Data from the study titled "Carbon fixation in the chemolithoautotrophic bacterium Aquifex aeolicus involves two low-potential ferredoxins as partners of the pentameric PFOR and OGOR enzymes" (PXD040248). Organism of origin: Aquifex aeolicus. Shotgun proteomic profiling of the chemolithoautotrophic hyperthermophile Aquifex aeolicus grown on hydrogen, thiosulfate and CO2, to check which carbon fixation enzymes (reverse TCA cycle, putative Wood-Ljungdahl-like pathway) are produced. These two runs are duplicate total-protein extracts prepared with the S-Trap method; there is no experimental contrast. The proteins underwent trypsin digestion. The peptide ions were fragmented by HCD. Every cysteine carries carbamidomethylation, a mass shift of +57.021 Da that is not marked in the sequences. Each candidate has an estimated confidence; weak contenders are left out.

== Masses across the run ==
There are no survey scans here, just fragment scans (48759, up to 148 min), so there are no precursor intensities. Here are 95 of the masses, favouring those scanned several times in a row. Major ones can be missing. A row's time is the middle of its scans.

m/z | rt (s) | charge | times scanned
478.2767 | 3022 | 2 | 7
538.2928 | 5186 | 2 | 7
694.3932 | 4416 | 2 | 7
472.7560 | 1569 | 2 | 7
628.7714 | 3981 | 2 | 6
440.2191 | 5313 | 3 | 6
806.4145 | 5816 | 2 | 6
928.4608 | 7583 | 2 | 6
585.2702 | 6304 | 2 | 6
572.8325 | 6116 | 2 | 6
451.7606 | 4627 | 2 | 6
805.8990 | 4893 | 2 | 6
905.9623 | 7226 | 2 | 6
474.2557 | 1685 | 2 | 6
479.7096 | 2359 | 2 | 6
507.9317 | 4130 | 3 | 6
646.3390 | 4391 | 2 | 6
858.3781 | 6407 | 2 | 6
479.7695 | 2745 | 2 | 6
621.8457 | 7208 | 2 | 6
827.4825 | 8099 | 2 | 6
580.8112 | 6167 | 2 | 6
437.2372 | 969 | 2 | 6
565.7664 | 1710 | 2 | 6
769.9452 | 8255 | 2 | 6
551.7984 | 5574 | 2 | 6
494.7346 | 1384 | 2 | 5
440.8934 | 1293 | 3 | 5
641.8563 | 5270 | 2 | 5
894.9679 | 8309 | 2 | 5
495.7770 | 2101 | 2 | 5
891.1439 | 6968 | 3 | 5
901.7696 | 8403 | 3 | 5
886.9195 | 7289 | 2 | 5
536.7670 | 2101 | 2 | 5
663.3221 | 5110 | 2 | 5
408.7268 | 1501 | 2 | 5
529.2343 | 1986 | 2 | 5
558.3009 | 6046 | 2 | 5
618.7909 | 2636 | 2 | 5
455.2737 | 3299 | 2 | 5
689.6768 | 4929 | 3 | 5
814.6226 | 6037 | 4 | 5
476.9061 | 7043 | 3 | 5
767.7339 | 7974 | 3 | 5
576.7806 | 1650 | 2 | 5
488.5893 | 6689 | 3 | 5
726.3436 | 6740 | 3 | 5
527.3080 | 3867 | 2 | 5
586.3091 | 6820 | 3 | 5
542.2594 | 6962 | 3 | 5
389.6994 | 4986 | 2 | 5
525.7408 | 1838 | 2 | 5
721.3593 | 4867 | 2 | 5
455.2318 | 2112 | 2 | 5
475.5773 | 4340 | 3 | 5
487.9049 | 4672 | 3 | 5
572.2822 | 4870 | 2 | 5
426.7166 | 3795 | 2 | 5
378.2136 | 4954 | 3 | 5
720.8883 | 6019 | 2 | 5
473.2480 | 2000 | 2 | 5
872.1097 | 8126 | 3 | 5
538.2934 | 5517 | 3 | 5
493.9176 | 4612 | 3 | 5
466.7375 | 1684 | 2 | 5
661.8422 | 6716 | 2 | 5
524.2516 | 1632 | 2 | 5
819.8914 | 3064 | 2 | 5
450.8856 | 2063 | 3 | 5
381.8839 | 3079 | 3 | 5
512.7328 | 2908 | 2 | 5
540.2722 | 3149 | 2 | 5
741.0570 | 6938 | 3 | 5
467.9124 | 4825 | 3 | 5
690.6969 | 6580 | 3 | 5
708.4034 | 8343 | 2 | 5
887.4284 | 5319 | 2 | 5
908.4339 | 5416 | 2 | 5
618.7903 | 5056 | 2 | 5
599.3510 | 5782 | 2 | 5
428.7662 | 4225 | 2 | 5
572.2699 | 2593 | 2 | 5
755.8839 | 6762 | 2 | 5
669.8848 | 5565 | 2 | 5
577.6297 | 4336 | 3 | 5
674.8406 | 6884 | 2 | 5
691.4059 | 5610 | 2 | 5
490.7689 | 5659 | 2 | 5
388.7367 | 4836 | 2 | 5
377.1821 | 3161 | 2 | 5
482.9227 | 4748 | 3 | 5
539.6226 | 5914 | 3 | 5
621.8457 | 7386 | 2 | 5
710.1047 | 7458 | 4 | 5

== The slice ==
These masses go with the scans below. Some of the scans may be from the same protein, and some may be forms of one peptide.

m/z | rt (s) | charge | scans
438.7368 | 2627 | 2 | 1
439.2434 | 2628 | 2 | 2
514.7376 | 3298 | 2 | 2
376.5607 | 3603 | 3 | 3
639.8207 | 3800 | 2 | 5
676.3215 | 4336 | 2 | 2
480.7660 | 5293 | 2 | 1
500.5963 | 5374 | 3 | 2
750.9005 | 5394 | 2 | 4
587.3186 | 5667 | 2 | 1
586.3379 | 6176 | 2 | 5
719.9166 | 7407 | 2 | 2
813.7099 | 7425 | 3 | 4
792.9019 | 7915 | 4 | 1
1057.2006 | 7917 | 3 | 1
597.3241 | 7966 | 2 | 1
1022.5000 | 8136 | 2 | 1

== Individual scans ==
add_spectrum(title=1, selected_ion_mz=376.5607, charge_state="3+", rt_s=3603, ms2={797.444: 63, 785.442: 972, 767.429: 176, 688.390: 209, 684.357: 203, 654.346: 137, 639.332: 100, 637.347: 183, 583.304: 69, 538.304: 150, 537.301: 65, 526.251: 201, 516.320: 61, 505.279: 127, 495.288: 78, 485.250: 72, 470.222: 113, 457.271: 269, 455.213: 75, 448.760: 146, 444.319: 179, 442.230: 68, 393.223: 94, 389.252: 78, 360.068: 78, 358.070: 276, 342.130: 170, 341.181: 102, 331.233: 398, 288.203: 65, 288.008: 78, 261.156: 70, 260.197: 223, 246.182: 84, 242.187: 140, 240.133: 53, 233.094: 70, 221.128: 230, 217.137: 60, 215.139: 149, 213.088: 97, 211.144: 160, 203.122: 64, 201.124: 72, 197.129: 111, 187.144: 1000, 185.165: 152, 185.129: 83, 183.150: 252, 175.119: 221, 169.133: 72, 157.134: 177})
Likeliest peptide: TIKPDELALK
Reliability: high, 99%
Annotation:
m/z 260.197: y2
m/z 331.233: y3
m/z 444.319: y4
m/z 688.390: y6
m/z 785.442: y7
m/z 393.223: y7++
m/z 457.271: y8++
m/z 215.139: b2
m/z 684.357: b6
m/z 797.444: b7
m/z 242.187: y2-H2O
m/z 767.429: y7-H2O
m/z 448.760: y8-NH3++
m/z 197.129: b2-H2O
m/z 537.301: b5-H2O
m/z 187.144: a2
m/z 157.134: internal-LA-CO
m/z 185.129: internal-LA
m/z 213.088: internal-PD
m/z 341.181: internal-KPD
m/z 342.130: internal-PDE
m/z 455.213: internal-PDEL
m/z 470.222: internal-KPDE
m/z 526.251: internal-PDELA
m/z 639.332: internal-PDELAL

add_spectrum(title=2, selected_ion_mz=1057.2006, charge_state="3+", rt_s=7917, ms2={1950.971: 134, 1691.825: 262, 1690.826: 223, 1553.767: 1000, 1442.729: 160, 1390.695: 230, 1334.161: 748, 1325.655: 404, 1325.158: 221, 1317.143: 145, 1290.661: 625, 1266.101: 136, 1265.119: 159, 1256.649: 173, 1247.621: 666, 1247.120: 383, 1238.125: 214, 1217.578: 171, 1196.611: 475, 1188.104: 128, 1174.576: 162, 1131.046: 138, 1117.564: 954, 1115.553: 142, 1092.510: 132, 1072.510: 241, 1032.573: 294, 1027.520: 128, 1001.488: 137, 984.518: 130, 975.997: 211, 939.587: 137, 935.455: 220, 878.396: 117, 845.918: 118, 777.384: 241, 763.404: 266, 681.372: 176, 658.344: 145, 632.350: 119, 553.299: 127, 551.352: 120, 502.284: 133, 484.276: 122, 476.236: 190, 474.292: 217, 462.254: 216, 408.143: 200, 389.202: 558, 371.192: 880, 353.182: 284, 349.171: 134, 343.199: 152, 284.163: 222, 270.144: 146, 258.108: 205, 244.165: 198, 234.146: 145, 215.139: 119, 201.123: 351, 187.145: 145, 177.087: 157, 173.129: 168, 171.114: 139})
Likeliest peptide: ISSTLSSTGTPSVFLHPAEALHGDMGLLDSK via the M+1 peak
Reliability: high, 99%
Annotation:
m/z 234.146: y2
m/z 349.171: y3
m/z 462.254: y4
m/z 632.350: y6
m/z 763.404: y7
m/z 1072.510: y10
m/z 1256.649: y12
m/z 1553.767: y15
m/z 1690.826: y16
m/z 845.918: y16++
m/z 1950.971: y18
m/z 975.997: y18++
m/z 1196.611: y23++
m/z 1247.120: y24++
m/z 1290.661: y25++
m/z 1334.161: y26++
m/z 1390.695: y27++
m/z 201.123: b2
m/z 389.202: b4
m/z 502.284: b5
m/z 777.384: b8
m/z 935.455: b10
m/z 1117.564: b22++
m/z 1188.104: y23-NH3++
m/z 1238.125: y24-H2O++
m/z 1325.158: y26-H2O++
m/z 1325.655: y26-NH3++
m/z 270.144: b3-H2O
m/z 371.192: b4-H2O
m/z 484.276: b5-H2O
m/z 658.344: b7-H2O
m/z 173.129: a2
m/z 474.292: a5
m/z 171.114: internal-GL
m/z 187.145: internal-TL-CO
m/z 215.139: internal-TL
m/z 284.163: internal-PSV
m/z 681.372: internal-PSVFLH
m/z 1247.621: y24++ isotope
m/z 1691.825: y16 isotope

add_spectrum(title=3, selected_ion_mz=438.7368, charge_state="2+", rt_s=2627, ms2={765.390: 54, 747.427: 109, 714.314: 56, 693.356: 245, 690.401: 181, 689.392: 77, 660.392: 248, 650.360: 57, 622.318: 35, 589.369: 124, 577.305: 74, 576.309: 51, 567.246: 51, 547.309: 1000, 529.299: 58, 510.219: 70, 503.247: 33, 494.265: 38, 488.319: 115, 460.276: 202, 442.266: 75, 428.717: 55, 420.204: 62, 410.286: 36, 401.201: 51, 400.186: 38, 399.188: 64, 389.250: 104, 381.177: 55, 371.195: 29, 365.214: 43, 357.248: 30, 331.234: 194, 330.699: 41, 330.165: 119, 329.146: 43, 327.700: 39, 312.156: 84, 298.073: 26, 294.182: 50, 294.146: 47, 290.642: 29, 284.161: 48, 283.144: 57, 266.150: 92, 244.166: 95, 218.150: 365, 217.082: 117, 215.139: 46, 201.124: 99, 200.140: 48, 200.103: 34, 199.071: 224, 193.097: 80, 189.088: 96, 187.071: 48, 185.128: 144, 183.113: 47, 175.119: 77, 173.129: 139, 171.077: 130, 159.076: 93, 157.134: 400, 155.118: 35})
Likeliest peptide: ESLSEIAK
Reliability: high, 99%
Annotation:
m/z 218.150: y2
m/z 331.234: y3
m/z 460.276: y4
m/z 547.309: y5
m/z 660.392: y6
m/z 330.699: y6++
m/z 747.427: y7
m/z 217.082: b2
m/z 330.165: b3
m/z 200.140: y2-H2O
m/z 201.124: y2-NH3
m/z 442.266: y4-H2O
m/z 529.299: y5-H2O
m/z 365.214: y7-H2O++
m/z 199.071: b2-H2O
m/z 312.156: b3-H2O
m/z 399.188: b4-H2O
m/z 189.088: a2
m/z 157.134: internal-IA-CO
m/z 185.128: internal-IA
m/z 401.201: internal-SEIA

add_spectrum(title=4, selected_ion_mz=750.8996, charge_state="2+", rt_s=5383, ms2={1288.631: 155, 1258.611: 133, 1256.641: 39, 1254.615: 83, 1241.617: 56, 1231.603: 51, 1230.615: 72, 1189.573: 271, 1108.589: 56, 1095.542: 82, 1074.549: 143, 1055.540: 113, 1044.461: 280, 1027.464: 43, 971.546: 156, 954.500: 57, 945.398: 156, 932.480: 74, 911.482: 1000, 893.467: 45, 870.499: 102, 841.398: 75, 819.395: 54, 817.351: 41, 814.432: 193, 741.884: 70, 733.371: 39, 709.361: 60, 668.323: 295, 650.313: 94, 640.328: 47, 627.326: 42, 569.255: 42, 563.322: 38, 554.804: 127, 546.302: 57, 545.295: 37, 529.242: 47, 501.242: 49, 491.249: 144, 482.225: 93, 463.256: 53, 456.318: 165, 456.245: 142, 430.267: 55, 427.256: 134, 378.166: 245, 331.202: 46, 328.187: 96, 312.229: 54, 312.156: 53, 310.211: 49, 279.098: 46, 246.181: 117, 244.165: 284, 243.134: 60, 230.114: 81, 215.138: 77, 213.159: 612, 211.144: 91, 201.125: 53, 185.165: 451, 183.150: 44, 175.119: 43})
Likeliest peptide: DLYHTGEEVPIVK via the M+1 peak
Reliability: fairly high, 90%
Annotation:
m/z 246.181: y2
m/z 456.318: y4
m/z 870.499: y8
m/z 971.546: y9
m/z 1108.589: y10
m/z 554.804: y10++
m/z 529.242: b4
m/z 945.398: b8
m/z 1044.461: b9
m/z 1254.615: b11
m/z 954.500: y9-NH3
m/z 627.326: y11-H2O++
m/z 668.323: b12-H2O++
m/z 201.125: a2
m/z 501.242: a4
m/z 741.884: parent-NH3++
m/z 310.211: internal-VPI

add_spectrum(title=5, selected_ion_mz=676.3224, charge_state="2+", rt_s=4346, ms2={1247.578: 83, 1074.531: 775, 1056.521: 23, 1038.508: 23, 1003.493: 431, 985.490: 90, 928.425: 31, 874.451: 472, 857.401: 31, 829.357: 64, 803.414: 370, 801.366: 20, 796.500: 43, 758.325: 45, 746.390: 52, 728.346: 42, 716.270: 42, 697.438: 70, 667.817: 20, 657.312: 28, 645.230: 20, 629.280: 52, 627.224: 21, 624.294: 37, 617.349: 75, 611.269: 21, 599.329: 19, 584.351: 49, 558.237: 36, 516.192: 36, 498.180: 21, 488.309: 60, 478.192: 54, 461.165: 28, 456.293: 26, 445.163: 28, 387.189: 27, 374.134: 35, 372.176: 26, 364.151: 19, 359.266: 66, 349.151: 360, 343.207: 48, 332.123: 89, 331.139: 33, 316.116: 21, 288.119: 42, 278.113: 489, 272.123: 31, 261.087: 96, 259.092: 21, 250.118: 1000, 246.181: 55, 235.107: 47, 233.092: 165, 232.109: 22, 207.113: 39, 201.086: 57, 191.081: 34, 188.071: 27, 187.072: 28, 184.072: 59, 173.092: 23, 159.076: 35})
Likeliest peptide: NYAEAGEEELVK
Reliability: high, 99%
Annotation:
m/z 246.181: y2
m/z 359.266: y3
m/z 488.309: y4
m/z 617.349: y5
m/z 746.390: y6
m/z 803.414: y7
m/z 874.451: y8
m/z 1003.493: y9
m/z 1074.531: y10
m/z 278.113: b2
m/z 349.151: b3
m/z 478.192: b4
m/z 985.490: y9-H2O
m/z 1056.521: y10-H2O
m/z 261.087: b2-NH3
m/z 331.139: b3-H2O
m/z 332.123: b3-NH3
m/z 461.165: b4-NH3
m/z 250.118: a2
m/z 159.076: internal-GE-CO
m/z 173.092: internal-AE-CO
m/z 187.072: internal-GE
m/z 201.086: internal-AE
m/z 207.113: internal-YA-CO
m/z 235.107: internal-YA
m/z 259.092: internal-EE
m/z 272.123: internal-AEA
m/z 316.116: internal-GEE
m/z 364.151: internal-YAE
m/z 372.176: internal-EEL

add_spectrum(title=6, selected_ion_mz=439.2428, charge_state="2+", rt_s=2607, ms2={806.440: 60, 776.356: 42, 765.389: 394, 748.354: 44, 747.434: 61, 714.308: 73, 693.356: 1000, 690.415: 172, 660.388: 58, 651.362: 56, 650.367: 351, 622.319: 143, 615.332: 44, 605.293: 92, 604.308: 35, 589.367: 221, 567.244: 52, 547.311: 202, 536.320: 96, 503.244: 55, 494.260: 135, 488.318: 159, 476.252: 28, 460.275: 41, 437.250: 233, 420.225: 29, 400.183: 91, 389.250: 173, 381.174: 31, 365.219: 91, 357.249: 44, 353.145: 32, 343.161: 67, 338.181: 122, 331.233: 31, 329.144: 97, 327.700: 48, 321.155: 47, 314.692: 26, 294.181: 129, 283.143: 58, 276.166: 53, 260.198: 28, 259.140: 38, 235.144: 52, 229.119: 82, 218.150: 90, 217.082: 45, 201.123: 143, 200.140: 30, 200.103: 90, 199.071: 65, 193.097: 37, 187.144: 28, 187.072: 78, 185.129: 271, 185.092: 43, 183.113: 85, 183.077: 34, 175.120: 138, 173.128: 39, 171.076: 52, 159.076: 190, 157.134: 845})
Likeliest peptide: ESLSEIAK via the M+1 peak
Reliability: fairly high, 90%
Annotation:
m/z 218.150: y2
m/z 331.233: y3
m/z 460.275: y4
m/z 547.311: y5
m/z 660.388: y6
m/z 747.434: y7
m/z 217.082: b2
m/z 200.140: y2-H2O
m/z 201.123: y2-NH3
m/z 199.071: b2-H2O

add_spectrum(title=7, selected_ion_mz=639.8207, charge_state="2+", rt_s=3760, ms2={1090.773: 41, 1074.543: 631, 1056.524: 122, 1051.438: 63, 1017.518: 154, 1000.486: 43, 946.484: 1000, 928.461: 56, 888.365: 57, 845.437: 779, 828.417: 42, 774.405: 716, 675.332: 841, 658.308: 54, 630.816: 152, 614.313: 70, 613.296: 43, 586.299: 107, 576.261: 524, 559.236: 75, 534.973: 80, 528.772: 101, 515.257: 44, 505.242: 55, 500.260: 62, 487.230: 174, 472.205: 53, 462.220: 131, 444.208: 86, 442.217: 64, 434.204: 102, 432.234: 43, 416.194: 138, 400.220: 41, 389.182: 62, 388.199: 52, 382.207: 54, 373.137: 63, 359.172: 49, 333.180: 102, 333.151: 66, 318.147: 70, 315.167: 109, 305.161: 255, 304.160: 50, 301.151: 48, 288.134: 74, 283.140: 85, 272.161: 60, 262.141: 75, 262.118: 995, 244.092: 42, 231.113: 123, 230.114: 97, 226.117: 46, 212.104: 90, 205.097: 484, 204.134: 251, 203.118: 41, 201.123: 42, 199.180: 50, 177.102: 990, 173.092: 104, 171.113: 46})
Likeliest peptide: GFGATAVVNEEGK
Reliability: high, 99%
Annotation:
m/z 204.134: y2
m/z 333.180: y3
m/z 462.220: y4
m/z 576.261: y5
m/z 675.332: y6
m/z 774.405: y7
m/z 845.437: y8
m/z 946.484: y9
m/z 1017.518: y10
m/z 1074.543: y11
m/z 205.097: b2
m/z 262.118: b3
m/z 434.204: b5
m/z 505.242: b6
m/z 315.167: y3-H2O
m/z 444.208: y4-H2O
m/z 559.236: y5-NH3
m/z 658.308: y6-NH3
m/z 828.417: y8-NH3
m/z 1000.486: y10-NH3
m/z 500.260: y10-H2O++
m/z 1056.524: y11-H2O
m/z 528.772: y11-H2O++
m/z 416.194: b5-H2O
m/z 487.230: b6-H2O
m/z 586.299: b7-H2O
m/z 928.461: b10-H2O
m/z 177.102: a2
m/z 630.816: parent-H2O++
m/z 171.113: internal-AV
m/z 173.092: internal-AT
m/z 212.104: internal-GAT-H2O
m/z 230.114: internal-GAT
m/z 244.092: internal-NE
m/z 272.161: internal-TAV
m/z 301.151: internal-GATA
m/z 373.137: internal-NEE
m/z 472.205: internal-VNEE

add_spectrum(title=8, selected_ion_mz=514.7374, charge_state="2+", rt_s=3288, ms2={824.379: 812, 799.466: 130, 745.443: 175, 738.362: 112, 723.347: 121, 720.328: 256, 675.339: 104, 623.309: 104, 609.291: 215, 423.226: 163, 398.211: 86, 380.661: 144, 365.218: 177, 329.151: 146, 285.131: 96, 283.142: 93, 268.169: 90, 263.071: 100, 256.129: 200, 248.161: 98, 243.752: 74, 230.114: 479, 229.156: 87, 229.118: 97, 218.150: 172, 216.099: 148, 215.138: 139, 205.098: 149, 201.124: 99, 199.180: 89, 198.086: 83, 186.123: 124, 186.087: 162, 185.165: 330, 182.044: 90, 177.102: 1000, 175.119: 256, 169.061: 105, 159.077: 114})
Likeliest peptide: GFSQEDFAK
Reliability: high, 98%
Annotation:
m/z 218.150: y2
m/z 365.218: y3
m/z 609.291: y5
m/z 824.379: y7
m/z 205.098: b2
m/z 201.124: y2-NH3
m/z 720.328: y6-NH3
m/z 177.102: a2

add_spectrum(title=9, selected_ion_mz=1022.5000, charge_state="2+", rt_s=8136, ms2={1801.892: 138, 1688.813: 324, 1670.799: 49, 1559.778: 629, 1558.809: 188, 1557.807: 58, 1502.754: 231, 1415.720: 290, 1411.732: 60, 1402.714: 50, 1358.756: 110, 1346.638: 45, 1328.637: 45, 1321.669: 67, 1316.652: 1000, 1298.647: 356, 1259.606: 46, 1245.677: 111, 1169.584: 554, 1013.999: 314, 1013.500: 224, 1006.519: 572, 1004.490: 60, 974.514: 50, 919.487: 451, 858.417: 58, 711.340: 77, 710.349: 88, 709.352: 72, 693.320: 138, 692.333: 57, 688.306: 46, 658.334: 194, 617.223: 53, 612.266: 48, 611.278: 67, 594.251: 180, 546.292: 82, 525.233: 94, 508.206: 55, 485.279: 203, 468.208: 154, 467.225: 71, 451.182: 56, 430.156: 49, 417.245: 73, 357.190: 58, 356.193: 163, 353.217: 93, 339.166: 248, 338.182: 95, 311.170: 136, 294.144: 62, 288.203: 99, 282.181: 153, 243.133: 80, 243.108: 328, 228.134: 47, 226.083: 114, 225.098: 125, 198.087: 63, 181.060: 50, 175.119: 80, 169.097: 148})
Likeliest peptide: QNLEGSVFYSPLYEELR
Reliability: high, 99%
Annotation:
m/z 175.119: y1
m/z 288.203: y2
m/z 417.245: y3
m/z 546.292: y4
m/z 709.352: y5
m/z 919.487: y7
m/z 1006.519: y8
m/z 1169.584: y9
m/z 1316.652: y10
m/z 1415.720: y11
m/z 1502.754: y12
m/z 1559.778: y13
m/z 1688.813: y14
m/z 1801.892: y15
m/z 243.108: b2
m/z 356.193: b3
m/z 1298.647: y10-H2O
m/z 1670.799: y14-H2O
m/z 225.098: b2-H2O
m/z 226.083: b2-NH3
m/z 338.182: b3-H2O
m/z 339.166: b3-NH3
m/z 467.225: b4-H2O
m/z 468.208: b4-NH3
m/z 525.233: b5-NH3
m/z 611.278: b6-H2O
m/z 612.266: b6-NH3
m/z 710.349: b7-H2O
m/z 1013.500: parent-H2O++
m/z 1013.999: parent-NH3++
m/z 228.134: internal-NL
m/z 243.133: internal-LE

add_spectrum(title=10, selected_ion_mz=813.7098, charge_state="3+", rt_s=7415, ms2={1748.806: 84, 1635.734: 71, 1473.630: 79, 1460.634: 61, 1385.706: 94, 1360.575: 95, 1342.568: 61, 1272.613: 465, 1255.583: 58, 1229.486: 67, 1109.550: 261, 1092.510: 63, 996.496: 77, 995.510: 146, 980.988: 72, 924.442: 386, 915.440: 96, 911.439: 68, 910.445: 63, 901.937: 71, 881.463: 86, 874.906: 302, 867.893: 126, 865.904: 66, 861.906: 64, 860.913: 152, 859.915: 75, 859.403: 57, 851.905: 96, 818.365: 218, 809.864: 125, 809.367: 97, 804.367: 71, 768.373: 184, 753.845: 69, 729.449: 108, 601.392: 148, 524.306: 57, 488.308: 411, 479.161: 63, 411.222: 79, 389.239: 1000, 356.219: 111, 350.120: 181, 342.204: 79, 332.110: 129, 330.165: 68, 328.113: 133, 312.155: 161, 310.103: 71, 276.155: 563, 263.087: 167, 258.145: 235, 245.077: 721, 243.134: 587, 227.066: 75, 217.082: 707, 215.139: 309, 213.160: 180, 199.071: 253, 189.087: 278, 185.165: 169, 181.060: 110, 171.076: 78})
Likeliest peptide: no confident match

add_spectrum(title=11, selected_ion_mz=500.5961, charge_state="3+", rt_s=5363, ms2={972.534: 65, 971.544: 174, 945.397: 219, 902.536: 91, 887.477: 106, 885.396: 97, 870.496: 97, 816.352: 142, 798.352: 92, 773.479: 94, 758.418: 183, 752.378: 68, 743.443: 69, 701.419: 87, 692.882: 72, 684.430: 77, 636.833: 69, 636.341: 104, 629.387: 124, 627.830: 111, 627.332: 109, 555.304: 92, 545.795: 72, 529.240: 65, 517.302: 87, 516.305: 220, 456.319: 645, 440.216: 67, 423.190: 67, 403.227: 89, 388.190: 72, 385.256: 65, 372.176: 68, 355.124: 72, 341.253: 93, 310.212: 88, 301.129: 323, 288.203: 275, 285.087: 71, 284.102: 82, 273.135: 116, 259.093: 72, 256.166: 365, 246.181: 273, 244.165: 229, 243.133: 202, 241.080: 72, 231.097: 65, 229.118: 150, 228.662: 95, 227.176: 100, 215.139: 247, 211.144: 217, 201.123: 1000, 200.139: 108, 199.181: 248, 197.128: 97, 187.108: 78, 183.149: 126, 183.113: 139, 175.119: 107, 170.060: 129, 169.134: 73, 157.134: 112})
Likeliest peptide: DLYHTGEEVPIVK
Reliability: high, 99%
Annotation:
m/z 246.181: y2
m/z 456.319: y4
m/z 228.662: y4++
m/z 684.430: y6
m/z 870.496: y8
m/z 971.544: y9
m/z 636.341: y11++
m/z 692.882: y12++
m/z 229.118: b2
m/z 529.240: b4
m/z 816.352: b7
m/z 945.397: b8
m/z 341.253: y3-H2O
m/z 545.795: y10-H2O++
m/z 627.332: y11-H2O++
m/z 627.830: y11-NH3++
m/z 798.352: b7-H2O
m/z 201.123: a2
m/z 310.212: internal-VPI

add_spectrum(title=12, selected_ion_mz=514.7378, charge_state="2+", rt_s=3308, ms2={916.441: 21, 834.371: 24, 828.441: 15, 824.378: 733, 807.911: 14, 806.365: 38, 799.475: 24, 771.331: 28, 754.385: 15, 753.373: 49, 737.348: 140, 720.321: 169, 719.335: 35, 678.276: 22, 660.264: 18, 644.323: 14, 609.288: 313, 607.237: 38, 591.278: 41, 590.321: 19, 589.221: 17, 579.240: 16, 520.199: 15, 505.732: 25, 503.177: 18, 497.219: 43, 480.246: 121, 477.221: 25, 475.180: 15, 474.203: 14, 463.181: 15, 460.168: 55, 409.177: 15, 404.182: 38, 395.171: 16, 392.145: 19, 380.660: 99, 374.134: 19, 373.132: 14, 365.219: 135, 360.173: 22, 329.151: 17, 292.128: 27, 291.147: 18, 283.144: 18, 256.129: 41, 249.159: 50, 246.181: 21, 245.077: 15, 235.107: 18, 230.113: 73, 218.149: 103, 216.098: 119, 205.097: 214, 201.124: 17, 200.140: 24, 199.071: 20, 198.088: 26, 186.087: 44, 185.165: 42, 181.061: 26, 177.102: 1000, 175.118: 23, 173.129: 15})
Same precursor as scan 8 and at about the same time. The peaks in common include scan 8's b2, y2, y3, y5 and y7.
Likeliest peptide: GFSQEDFAK
Reliability: high, 99%
Annotation:
m/z 218.149: y2
m/z 365.219: y3
m/z 480.246: y4
m/z 609.288: y5
m/z 737.348: y6
m/z 824.378: y7
m/z 205.097: b2
m/z 292.128: b3
m/z 200.140: y2-H2O
m/z 201.124: y2-NH3
m/z 591.278: y5-H2O
m/z 719.335: y6-H2O
m/z 720.321: y6-NH3
m/z 360.173: y6-H2O++
m/z 806.365: y7-H2O
m/z 404.182: y7-NH3++
m/z 477.221: y8-H2O++
m/z 177.102: a2
m/z 505.732: parent-H2O++
m/z 198.088: internal-SQ-H2O
m/z 216.098: internal-SQ
m/z 235.107: internal-FS
m/z 245.077: internal-ED
m/z 373.132: internal-QED
m/z 374.134: internal-EDF-H2O
m/z 392.145: internal-EDF
m/z 460.168: internal-SQED
m/z 463.181: internal-EDFA

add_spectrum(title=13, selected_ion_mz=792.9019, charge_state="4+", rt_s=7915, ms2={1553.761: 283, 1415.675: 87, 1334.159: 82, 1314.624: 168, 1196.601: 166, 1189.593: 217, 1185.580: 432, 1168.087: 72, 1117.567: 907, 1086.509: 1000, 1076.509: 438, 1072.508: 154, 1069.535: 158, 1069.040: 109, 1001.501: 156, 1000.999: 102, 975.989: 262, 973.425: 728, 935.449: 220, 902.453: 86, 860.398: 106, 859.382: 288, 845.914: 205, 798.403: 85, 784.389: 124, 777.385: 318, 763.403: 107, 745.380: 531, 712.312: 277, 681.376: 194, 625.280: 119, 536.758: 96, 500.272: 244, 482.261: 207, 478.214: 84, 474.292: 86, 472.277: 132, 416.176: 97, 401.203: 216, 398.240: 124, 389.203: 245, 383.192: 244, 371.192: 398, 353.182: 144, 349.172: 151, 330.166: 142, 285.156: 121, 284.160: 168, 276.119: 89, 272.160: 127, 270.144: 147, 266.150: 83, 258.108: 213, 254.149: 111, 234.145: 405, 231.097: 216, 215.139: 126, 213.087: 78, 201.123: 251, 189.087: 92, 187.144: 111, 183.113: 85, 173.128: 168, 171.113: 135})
Likeliest peptide: ISSTLSSTGTPSVFLHPAEALHGDMGLLDSK
Reliability: high, 99%
Annotation:
m/z 234.145: y2
m/z 349.172: y3
m/z 763.403: y7
m/z 935.449: y9
m/z 1072.508: y10
m/z 536.758: y10++
m/z 1185.580: y11
m/z 1553.761: y15
m/z 845.914: y16++
m/z 902.453: y17++
m/z 975.989: y18++
m/z 1069.040: y20++
m/z 1168.087: y22++
m/z 1196.601: y23++
m/z 1334.159: y26++
m/z 201.123: b2
m/z 389.203: b4
m/z 1117.567: b22++
m/z 745.380: b22+++
m/z 183.113: b2-H2O
m/z 270.144: b3-H2O
m/z 371.192: b4-H2O
m/z 173.128: a2
m/z 187.144: internal-TL-CO
m/z 189.087: internal-ST
m/z 215.139: internal-TL
m/z 258.108: internal-SST-H2O
m/z 266.150: internal-PSV-H2O
m/z 276.119: internal-SST
m/z 284.160: internal-PSV
m/z 482.261: internal-PAEAL
m/z 681.376: internal-PSVFLH
m/z 1069.535: y20++ isotope
Probably co-isolated: GLTEVINFSFEDSK/2 at m/z 793.39, with b2 171.113, b3 272.160, b4 401.203, y4 478.214, b5 500.272, y5 625.280, y6 712.312, y7 859.382, y8 973.425, y9 1086.509, y11 1314.624, y12 1415.675

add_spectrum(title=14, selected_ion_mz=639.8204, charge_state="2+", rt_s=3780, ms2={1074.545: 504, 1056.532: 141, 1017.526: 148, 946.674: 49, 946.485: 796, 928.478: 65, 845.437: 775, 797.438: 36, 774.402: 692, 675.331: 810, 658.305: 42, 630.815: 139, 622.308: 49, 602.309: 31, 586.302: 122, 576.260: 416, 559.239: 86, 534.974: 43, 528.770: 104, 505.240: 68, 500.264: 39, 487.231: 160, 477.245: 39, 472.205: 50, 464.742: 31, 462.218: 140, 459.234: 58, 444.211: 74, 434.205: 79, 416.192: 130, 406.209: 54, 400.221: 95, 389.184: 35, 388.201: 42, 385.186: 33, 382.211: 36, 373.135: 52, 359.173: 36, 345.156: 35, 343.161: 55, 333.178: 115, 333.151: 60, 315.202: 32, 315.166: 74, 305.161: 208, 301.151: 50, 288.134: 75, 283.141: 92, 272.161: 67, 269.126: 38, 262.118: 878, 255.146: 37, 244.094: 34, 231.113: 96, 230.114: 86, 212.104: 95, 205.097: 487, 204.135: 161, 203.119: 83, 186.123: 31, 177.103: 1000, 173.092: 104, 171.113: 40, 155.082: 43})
Same precursor as scan 7 and at about the same time. Recurring here: that scan's y4, y5, y6, y7, y8, y9, y10 and y11.
Likeliest peptide: GFGATAVVNEEGK
Reliability: high, 99%
Annotation:
m/z 204.135: y2
m/z 333.178: y3
m/z 462.218: y4
m/z 576.260: y5
m/z 675.331: y6
m/z 774.402: y7
m/z 845.437: y8
m/z 946.485: y9
m/z 1017.526: y10
m/z 1074.545: y11
m/z 205.097: b2
m/z 262.118: b3
m/z 434.205: b5
m/z 505.240: b6
m/z 186.123: y2-H2O
m/z 315.166: y3-H2O
m/z 444.211: y4-H2O
m/z 559.239: y5-NH3
m/z 658.305: y6-NH3
m/z 928.478: y9-H2O
m/z 464.742: y9-H2O++
m/z 500.264: y10-H2O++
m/z 1056.532: y11-H2O
m/z 528.770: y11-H2O++
m/z 602.309: y12-H2O++
m/z 416.192: b5-H2O
m/z 487.231: b6-H2O
m/z 586.302: b7-H2O
m/z 177.103: a2
m/z 406.209: a5
m/z 477.245: a6
m/z 630.815: parent-H2O++
m/z 155.082: internal-AT-H2O
m/z 171.113: internal-AV
m/z 173.092: internal-AT
m/z 212.104: internal-GAT-H2O
m/z 230.114: internal-GAT
m/z 244.094: internal-NE
m/z 272.161: internal-TAV
m/z 301.151: internal-GATA
m/z 343.161: internal-VNE
m/z 373.135: internal-NEE
m/z 472.205: internal-VNEE

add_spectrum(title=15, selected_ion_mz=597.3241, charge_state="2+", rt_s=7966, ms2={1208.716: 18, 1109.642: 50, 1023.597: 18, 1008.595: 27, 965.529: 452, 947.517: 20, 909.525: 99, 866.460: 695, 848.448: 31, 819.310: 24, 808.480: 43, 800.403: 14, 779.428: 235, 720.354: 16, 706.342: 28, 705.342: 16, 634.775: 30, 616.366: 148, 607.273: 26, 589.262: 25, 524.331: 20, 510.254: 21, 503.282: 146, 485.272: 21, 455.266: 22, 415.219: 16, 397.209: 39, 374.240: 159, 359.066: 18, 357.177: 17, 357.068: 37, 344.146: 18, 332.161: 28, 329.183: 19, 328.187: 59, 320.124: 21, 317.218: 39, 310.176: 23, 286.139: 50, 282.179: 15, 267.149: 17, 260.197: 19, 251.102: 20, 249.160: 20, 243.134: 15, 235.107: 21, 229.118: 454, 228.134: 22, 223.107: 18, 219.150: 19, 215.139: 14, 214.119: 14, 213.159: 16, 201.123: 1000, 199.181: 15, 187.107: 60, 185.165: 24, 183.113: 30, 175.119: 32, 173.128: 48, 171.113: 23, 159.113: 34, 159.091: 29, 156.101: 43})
Likeliest peptide: DIVSYIEGGIK
Reliability: high, 99%
Annotation:
m/z 260.197: y2
m/z 317.218: y3
m/z 374.240: y4
m/z 503.282: y5
m/z 616.366: y6
m/z 779.428: y7
m/z 866.460: y8
m/z 965.529: y9
m/z 229.118: b2
m/z 328.187: b3
m/z 415.219: b4
m/z 485.272: y5-H2O
m/z 848.448: y8-H2O
m/z 947.517: y9-H2O
m/z 310.176: b3-H2O
m/z 397.209: b4-H2O
m/z 201.123: a2
m/z 159.113: internal-VS-CO
m/z 171.113: internal-GI
m/z 185.165: internal-IV-CO
m/z 187.107: internal-VS
m/z 213.159: internal-IV
m/z 215.139: internal-IE-CO
m/z 223.107: internal-SY-CO
m/z 228.134: internal-GGI
m/z 243.134: internal-IE
m/z 251.102: internal-SY
m/z 357.177: internal-IEGG

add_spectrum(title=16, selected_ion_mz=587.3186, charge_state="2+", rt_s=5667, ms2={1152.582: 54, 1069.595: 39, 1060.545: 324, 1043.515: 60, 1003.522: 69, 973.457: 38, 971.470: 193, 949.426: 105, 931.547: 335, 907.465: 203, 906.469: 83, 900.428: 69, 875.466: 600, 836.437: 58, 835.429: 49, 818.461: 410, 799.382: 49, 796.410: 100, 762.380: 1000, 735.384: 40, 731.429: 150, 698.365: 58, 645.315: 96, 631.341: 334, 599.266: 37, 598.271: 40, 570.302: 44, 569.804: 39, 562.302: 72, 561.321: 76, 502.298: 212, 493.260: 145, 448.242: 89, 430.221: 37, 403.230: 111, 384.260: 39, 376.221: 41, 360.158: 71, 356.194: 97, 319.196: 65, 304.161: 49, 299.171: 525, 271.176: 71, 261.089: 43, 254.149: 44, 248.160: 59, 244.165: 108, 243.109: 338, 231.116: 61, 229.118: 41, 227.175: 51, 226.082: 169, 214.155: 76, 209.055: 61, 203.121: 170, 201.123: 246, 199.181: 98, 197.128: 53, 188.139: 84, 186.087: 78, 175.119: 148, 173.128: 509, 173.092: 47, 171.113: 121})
Likeliest peptide: LGQIMEVVER
Reliability: high, 99%
Annotation:
m/z 175.119: y1
m/z 304.161: y2
m/z 403.230: y3
m/z 502.298: y4
m/z 631.341: y5
m/z 762.380: y6
m/z 875.466: y7
m/z 1003.522: y8
m/z 1060.545: y9
m/z 171.113: b2
m/z 299.171: b3
m/z 493.260: y8-H2O++
m/z 1043.515: y9-NH3
m/z 271.176: a3
m/z 186.087: internal-GQ
m/z 201.123: internal-EV-CO
m/z 229.118: internal-EV
m/z 261.089: internal-ME
m/z 360.158: internal-MEV
Probably co-isolated: NQLSGLLEATK/2 at m/z 587.33, with b2 243.109, y2 248.160, y3 319.196, b3 356.194, y4 448.242, y5 561.321, y7 731.429, y8 818.461, y9 931.547

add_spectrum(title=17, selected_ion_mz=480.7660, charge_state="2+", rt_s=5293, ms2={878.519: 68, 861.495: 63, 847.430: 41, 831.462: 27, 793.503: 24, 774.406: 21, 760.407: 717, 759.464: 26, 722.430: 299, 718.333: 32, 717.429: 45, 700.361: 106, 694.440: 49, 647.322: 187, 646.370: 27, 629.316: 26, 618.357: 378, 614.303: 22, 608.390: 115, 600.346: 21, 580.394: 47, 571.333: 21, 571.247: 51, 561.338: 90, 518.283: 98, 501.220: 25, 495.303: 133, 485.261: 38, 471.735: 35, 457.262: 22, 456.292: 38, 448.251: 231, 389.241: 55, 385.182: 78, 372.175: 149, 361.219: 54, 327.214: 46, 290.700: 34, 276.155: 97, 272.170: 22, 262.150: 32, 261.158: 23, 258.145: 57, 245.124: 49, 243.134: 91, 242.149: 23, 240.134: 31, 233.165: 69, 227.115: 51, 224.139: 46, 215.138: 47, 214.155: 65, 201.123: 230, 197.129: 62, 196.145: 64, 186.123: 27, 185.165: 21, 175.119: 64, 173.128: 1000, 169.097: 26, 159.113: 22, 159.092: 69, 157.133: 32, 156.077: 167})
Likeliest peptide: SILEEIEK
Reliability: high, 99%
Annotation:
m/z 276.155: y2
m/z 389.241: y3
m/z 518.283: y4
m/z 647.322: y5
m/z 760.407: y6
m/z 201.123: b2
m/z 258.145: y2-H2O
m/z 629.316: y5-H2O
m/z 173.128: a2
m/z 215.138: internal-LE-CO
m/z 243.134: internal-LE
m/z 372.175: internal-LEE
m/z 485.261: internal-ILEE
m/z 501.220: internal-EEIE

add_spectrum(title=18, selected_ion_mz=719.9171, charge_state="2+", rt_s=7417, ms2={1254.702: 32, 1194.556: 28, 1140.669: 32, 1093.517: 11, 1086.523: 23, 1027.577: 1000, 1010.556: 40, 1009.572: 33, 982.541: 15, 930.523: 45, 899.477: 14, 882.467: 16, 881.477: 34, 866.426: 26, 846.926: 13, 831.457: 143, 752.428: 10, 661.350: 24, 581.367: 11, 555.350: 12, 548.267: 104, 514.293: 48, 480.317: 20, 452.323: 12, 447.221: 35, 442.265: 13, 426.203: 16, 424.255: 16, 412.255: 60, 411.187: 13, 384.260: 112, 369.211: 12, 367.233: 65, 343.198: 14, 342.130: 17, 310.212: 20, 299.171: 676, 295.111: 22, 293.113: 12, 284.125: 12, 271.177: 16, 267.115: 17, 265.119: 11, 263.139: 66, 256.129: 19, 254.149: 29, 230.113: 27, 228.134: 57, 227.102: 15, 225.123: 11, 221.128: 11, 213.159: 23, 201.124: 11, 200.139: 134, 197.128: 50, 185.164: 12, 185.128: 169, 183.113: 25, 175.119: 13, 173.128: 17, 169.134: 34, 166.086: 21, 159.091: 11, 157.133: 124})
Likeliest peptide: ALNIPVIGITGNEK
Reliability: high, 99%
Annotation:
m/z 447.221: y4
m/z 548.267: y5
m/z 661.350: y6
m/z 831.457: y8
m/z 930.523: y9
m/z 1027.577: y10
m/z 514.293: y10++
m/z 1140.669: y11
m/z 1254.702: y12
m/z 185.128: b2
m/z 299.171: b3
m/z 412.255: b4
m/z 1009.572: y10-H2O
m/z 1010.556: y10-NH3
m/z 157.133: a2
m/z 271.177: a3
m/z 384.260: a4
m/z 169.134: internal-PV-CO
m/z 185.164: internal-VI-CO
m/z 197.128: internal-PV
m/z 200.139: internal-LN-CO
m/z 213.159: internal-VI
m/z 228.134: internal-LN
m/z 310.212: internal-IPV
m/z 367.233: internal-PVIG
m/z 424.255: internal-NIPV
m/z 480.317: internal-PVIGI
m/z 581.367: internal-PVIGIT

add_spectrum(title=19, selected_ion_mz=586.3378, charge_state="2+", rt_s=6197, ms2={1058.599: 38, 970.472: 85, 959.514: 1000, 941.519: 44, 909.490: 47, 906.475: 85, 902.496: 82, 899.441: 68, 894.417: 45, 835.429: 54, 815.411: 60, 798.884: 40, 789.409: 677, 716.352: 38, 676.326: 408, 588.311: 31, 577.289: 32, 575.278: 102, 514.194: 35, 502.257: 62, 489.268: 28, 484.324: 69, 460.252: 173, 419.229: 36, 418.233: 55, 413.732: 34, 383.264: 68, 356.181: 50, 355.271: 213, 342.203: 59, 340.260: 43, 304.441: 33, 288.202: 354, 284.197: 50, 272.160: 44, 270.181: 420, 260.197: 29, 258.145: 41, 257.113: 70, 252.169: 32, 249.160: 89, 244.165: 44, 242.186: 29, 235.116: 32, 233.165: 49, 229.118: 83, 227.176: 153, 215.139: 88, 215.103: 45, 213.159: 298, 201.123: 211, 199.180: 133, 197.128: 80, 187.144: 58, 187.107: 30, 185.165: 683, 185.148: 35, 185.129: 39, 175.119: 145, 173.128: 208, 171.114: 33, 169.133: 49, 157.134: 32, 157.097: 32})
Likeliest peptide: LVGIITDGDLR
Reliability: high, 99%
Annotation:
m/z 175.119: y1
m/z 288.202: y2
m/z 460.252: y4
m/z 575.278: y5
m/z 676.326: y6
m/z 789.409: y7
m/z 902.496: y8
m/z 959.514: y9
m/z 213.159: b2
m/z 270.181: b3
m/z 383.264: b4
m/z 252.169: b3-H2O
m/z 185.165: a2
m/z 242.186: a3
m/z 355.271: a4
m/z 157.097: internal-VG
m/z 171.114: internal-GI
m/z 187.144: internal-IT-CO
m/z 197.128: internal-IT-H2O
m/z 199.180: internal-II-CO
m/z 201.123: internal-DL-CO
m/z 215.139: internal-IT
m/z 227.176: internal-II
m/z 229.118: internal-DL
m/z 284.197: internal-GII

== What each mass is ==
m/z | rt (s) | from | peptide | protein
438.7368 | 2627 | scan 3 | ESLSEIAK | aq_1849
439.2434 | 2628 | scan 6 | ESLSEIAK via the M+1 peak | aq_1849
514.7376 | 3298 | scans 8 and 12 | GFSQEDFAK | aq_1546
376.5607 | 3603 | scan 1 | TIKPDELALK | aq_1546
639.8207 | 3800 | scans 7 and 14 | GFGATAVVNEEGK | aq_1546
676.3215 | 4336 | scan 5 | NYAEAGEEELVK | aq_1849
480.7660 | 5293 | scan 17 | SILEEIEK | aq_1849
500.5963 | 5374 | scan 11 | DLYHTGEEVPIVK | aq_1546
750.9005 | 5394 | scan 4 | DLYHTGEEVPIVK via the M+1 peak | aq_1546
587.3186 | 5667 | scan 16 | LGQIMEVVER | aq_1849
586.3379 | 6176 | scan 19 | LVGIITDGDLR | aq_1546
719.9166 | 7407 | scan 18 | ALNIPVIGITGNEK | aq_1546
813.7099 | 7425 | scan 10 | unassigned | -
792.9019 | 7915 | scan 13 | ISSTLSSTGTPSVFLHPAEALHGDMGLLDSK | aq_1546
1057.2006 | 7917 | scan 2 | ISSTLSSTGTPSVFLHPAEALHGDMGLLDSK via the M+1 peak | aq_1546
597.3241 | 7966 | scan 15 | DIVSYIEGGIK | aq_1849
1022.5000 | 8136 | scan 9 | QNLEGSVFYSPLYEELR | aq_1849

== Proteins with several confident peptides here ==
- Scans 1, 2, 4, 7, 8, 11, 12, 13, 14, 18 and 19: 7 peptides of Uncharacterized phosphosugar isomerase aq_1546 (aq_1546, O67500). These scans cover residues 61-91, 115-128, 177-185, 201-213, 229-252 and 276-285 of its 322 residues.
- Scans 3, 5, 6, 9, 15, 16 and 17: 6 peptides of Uncharacterized protein aq_1849 (aq_1849, O67701). These scans cover residues 72-99, 123-132, 159-166, 187-198 and 206-213 of its 219 residues.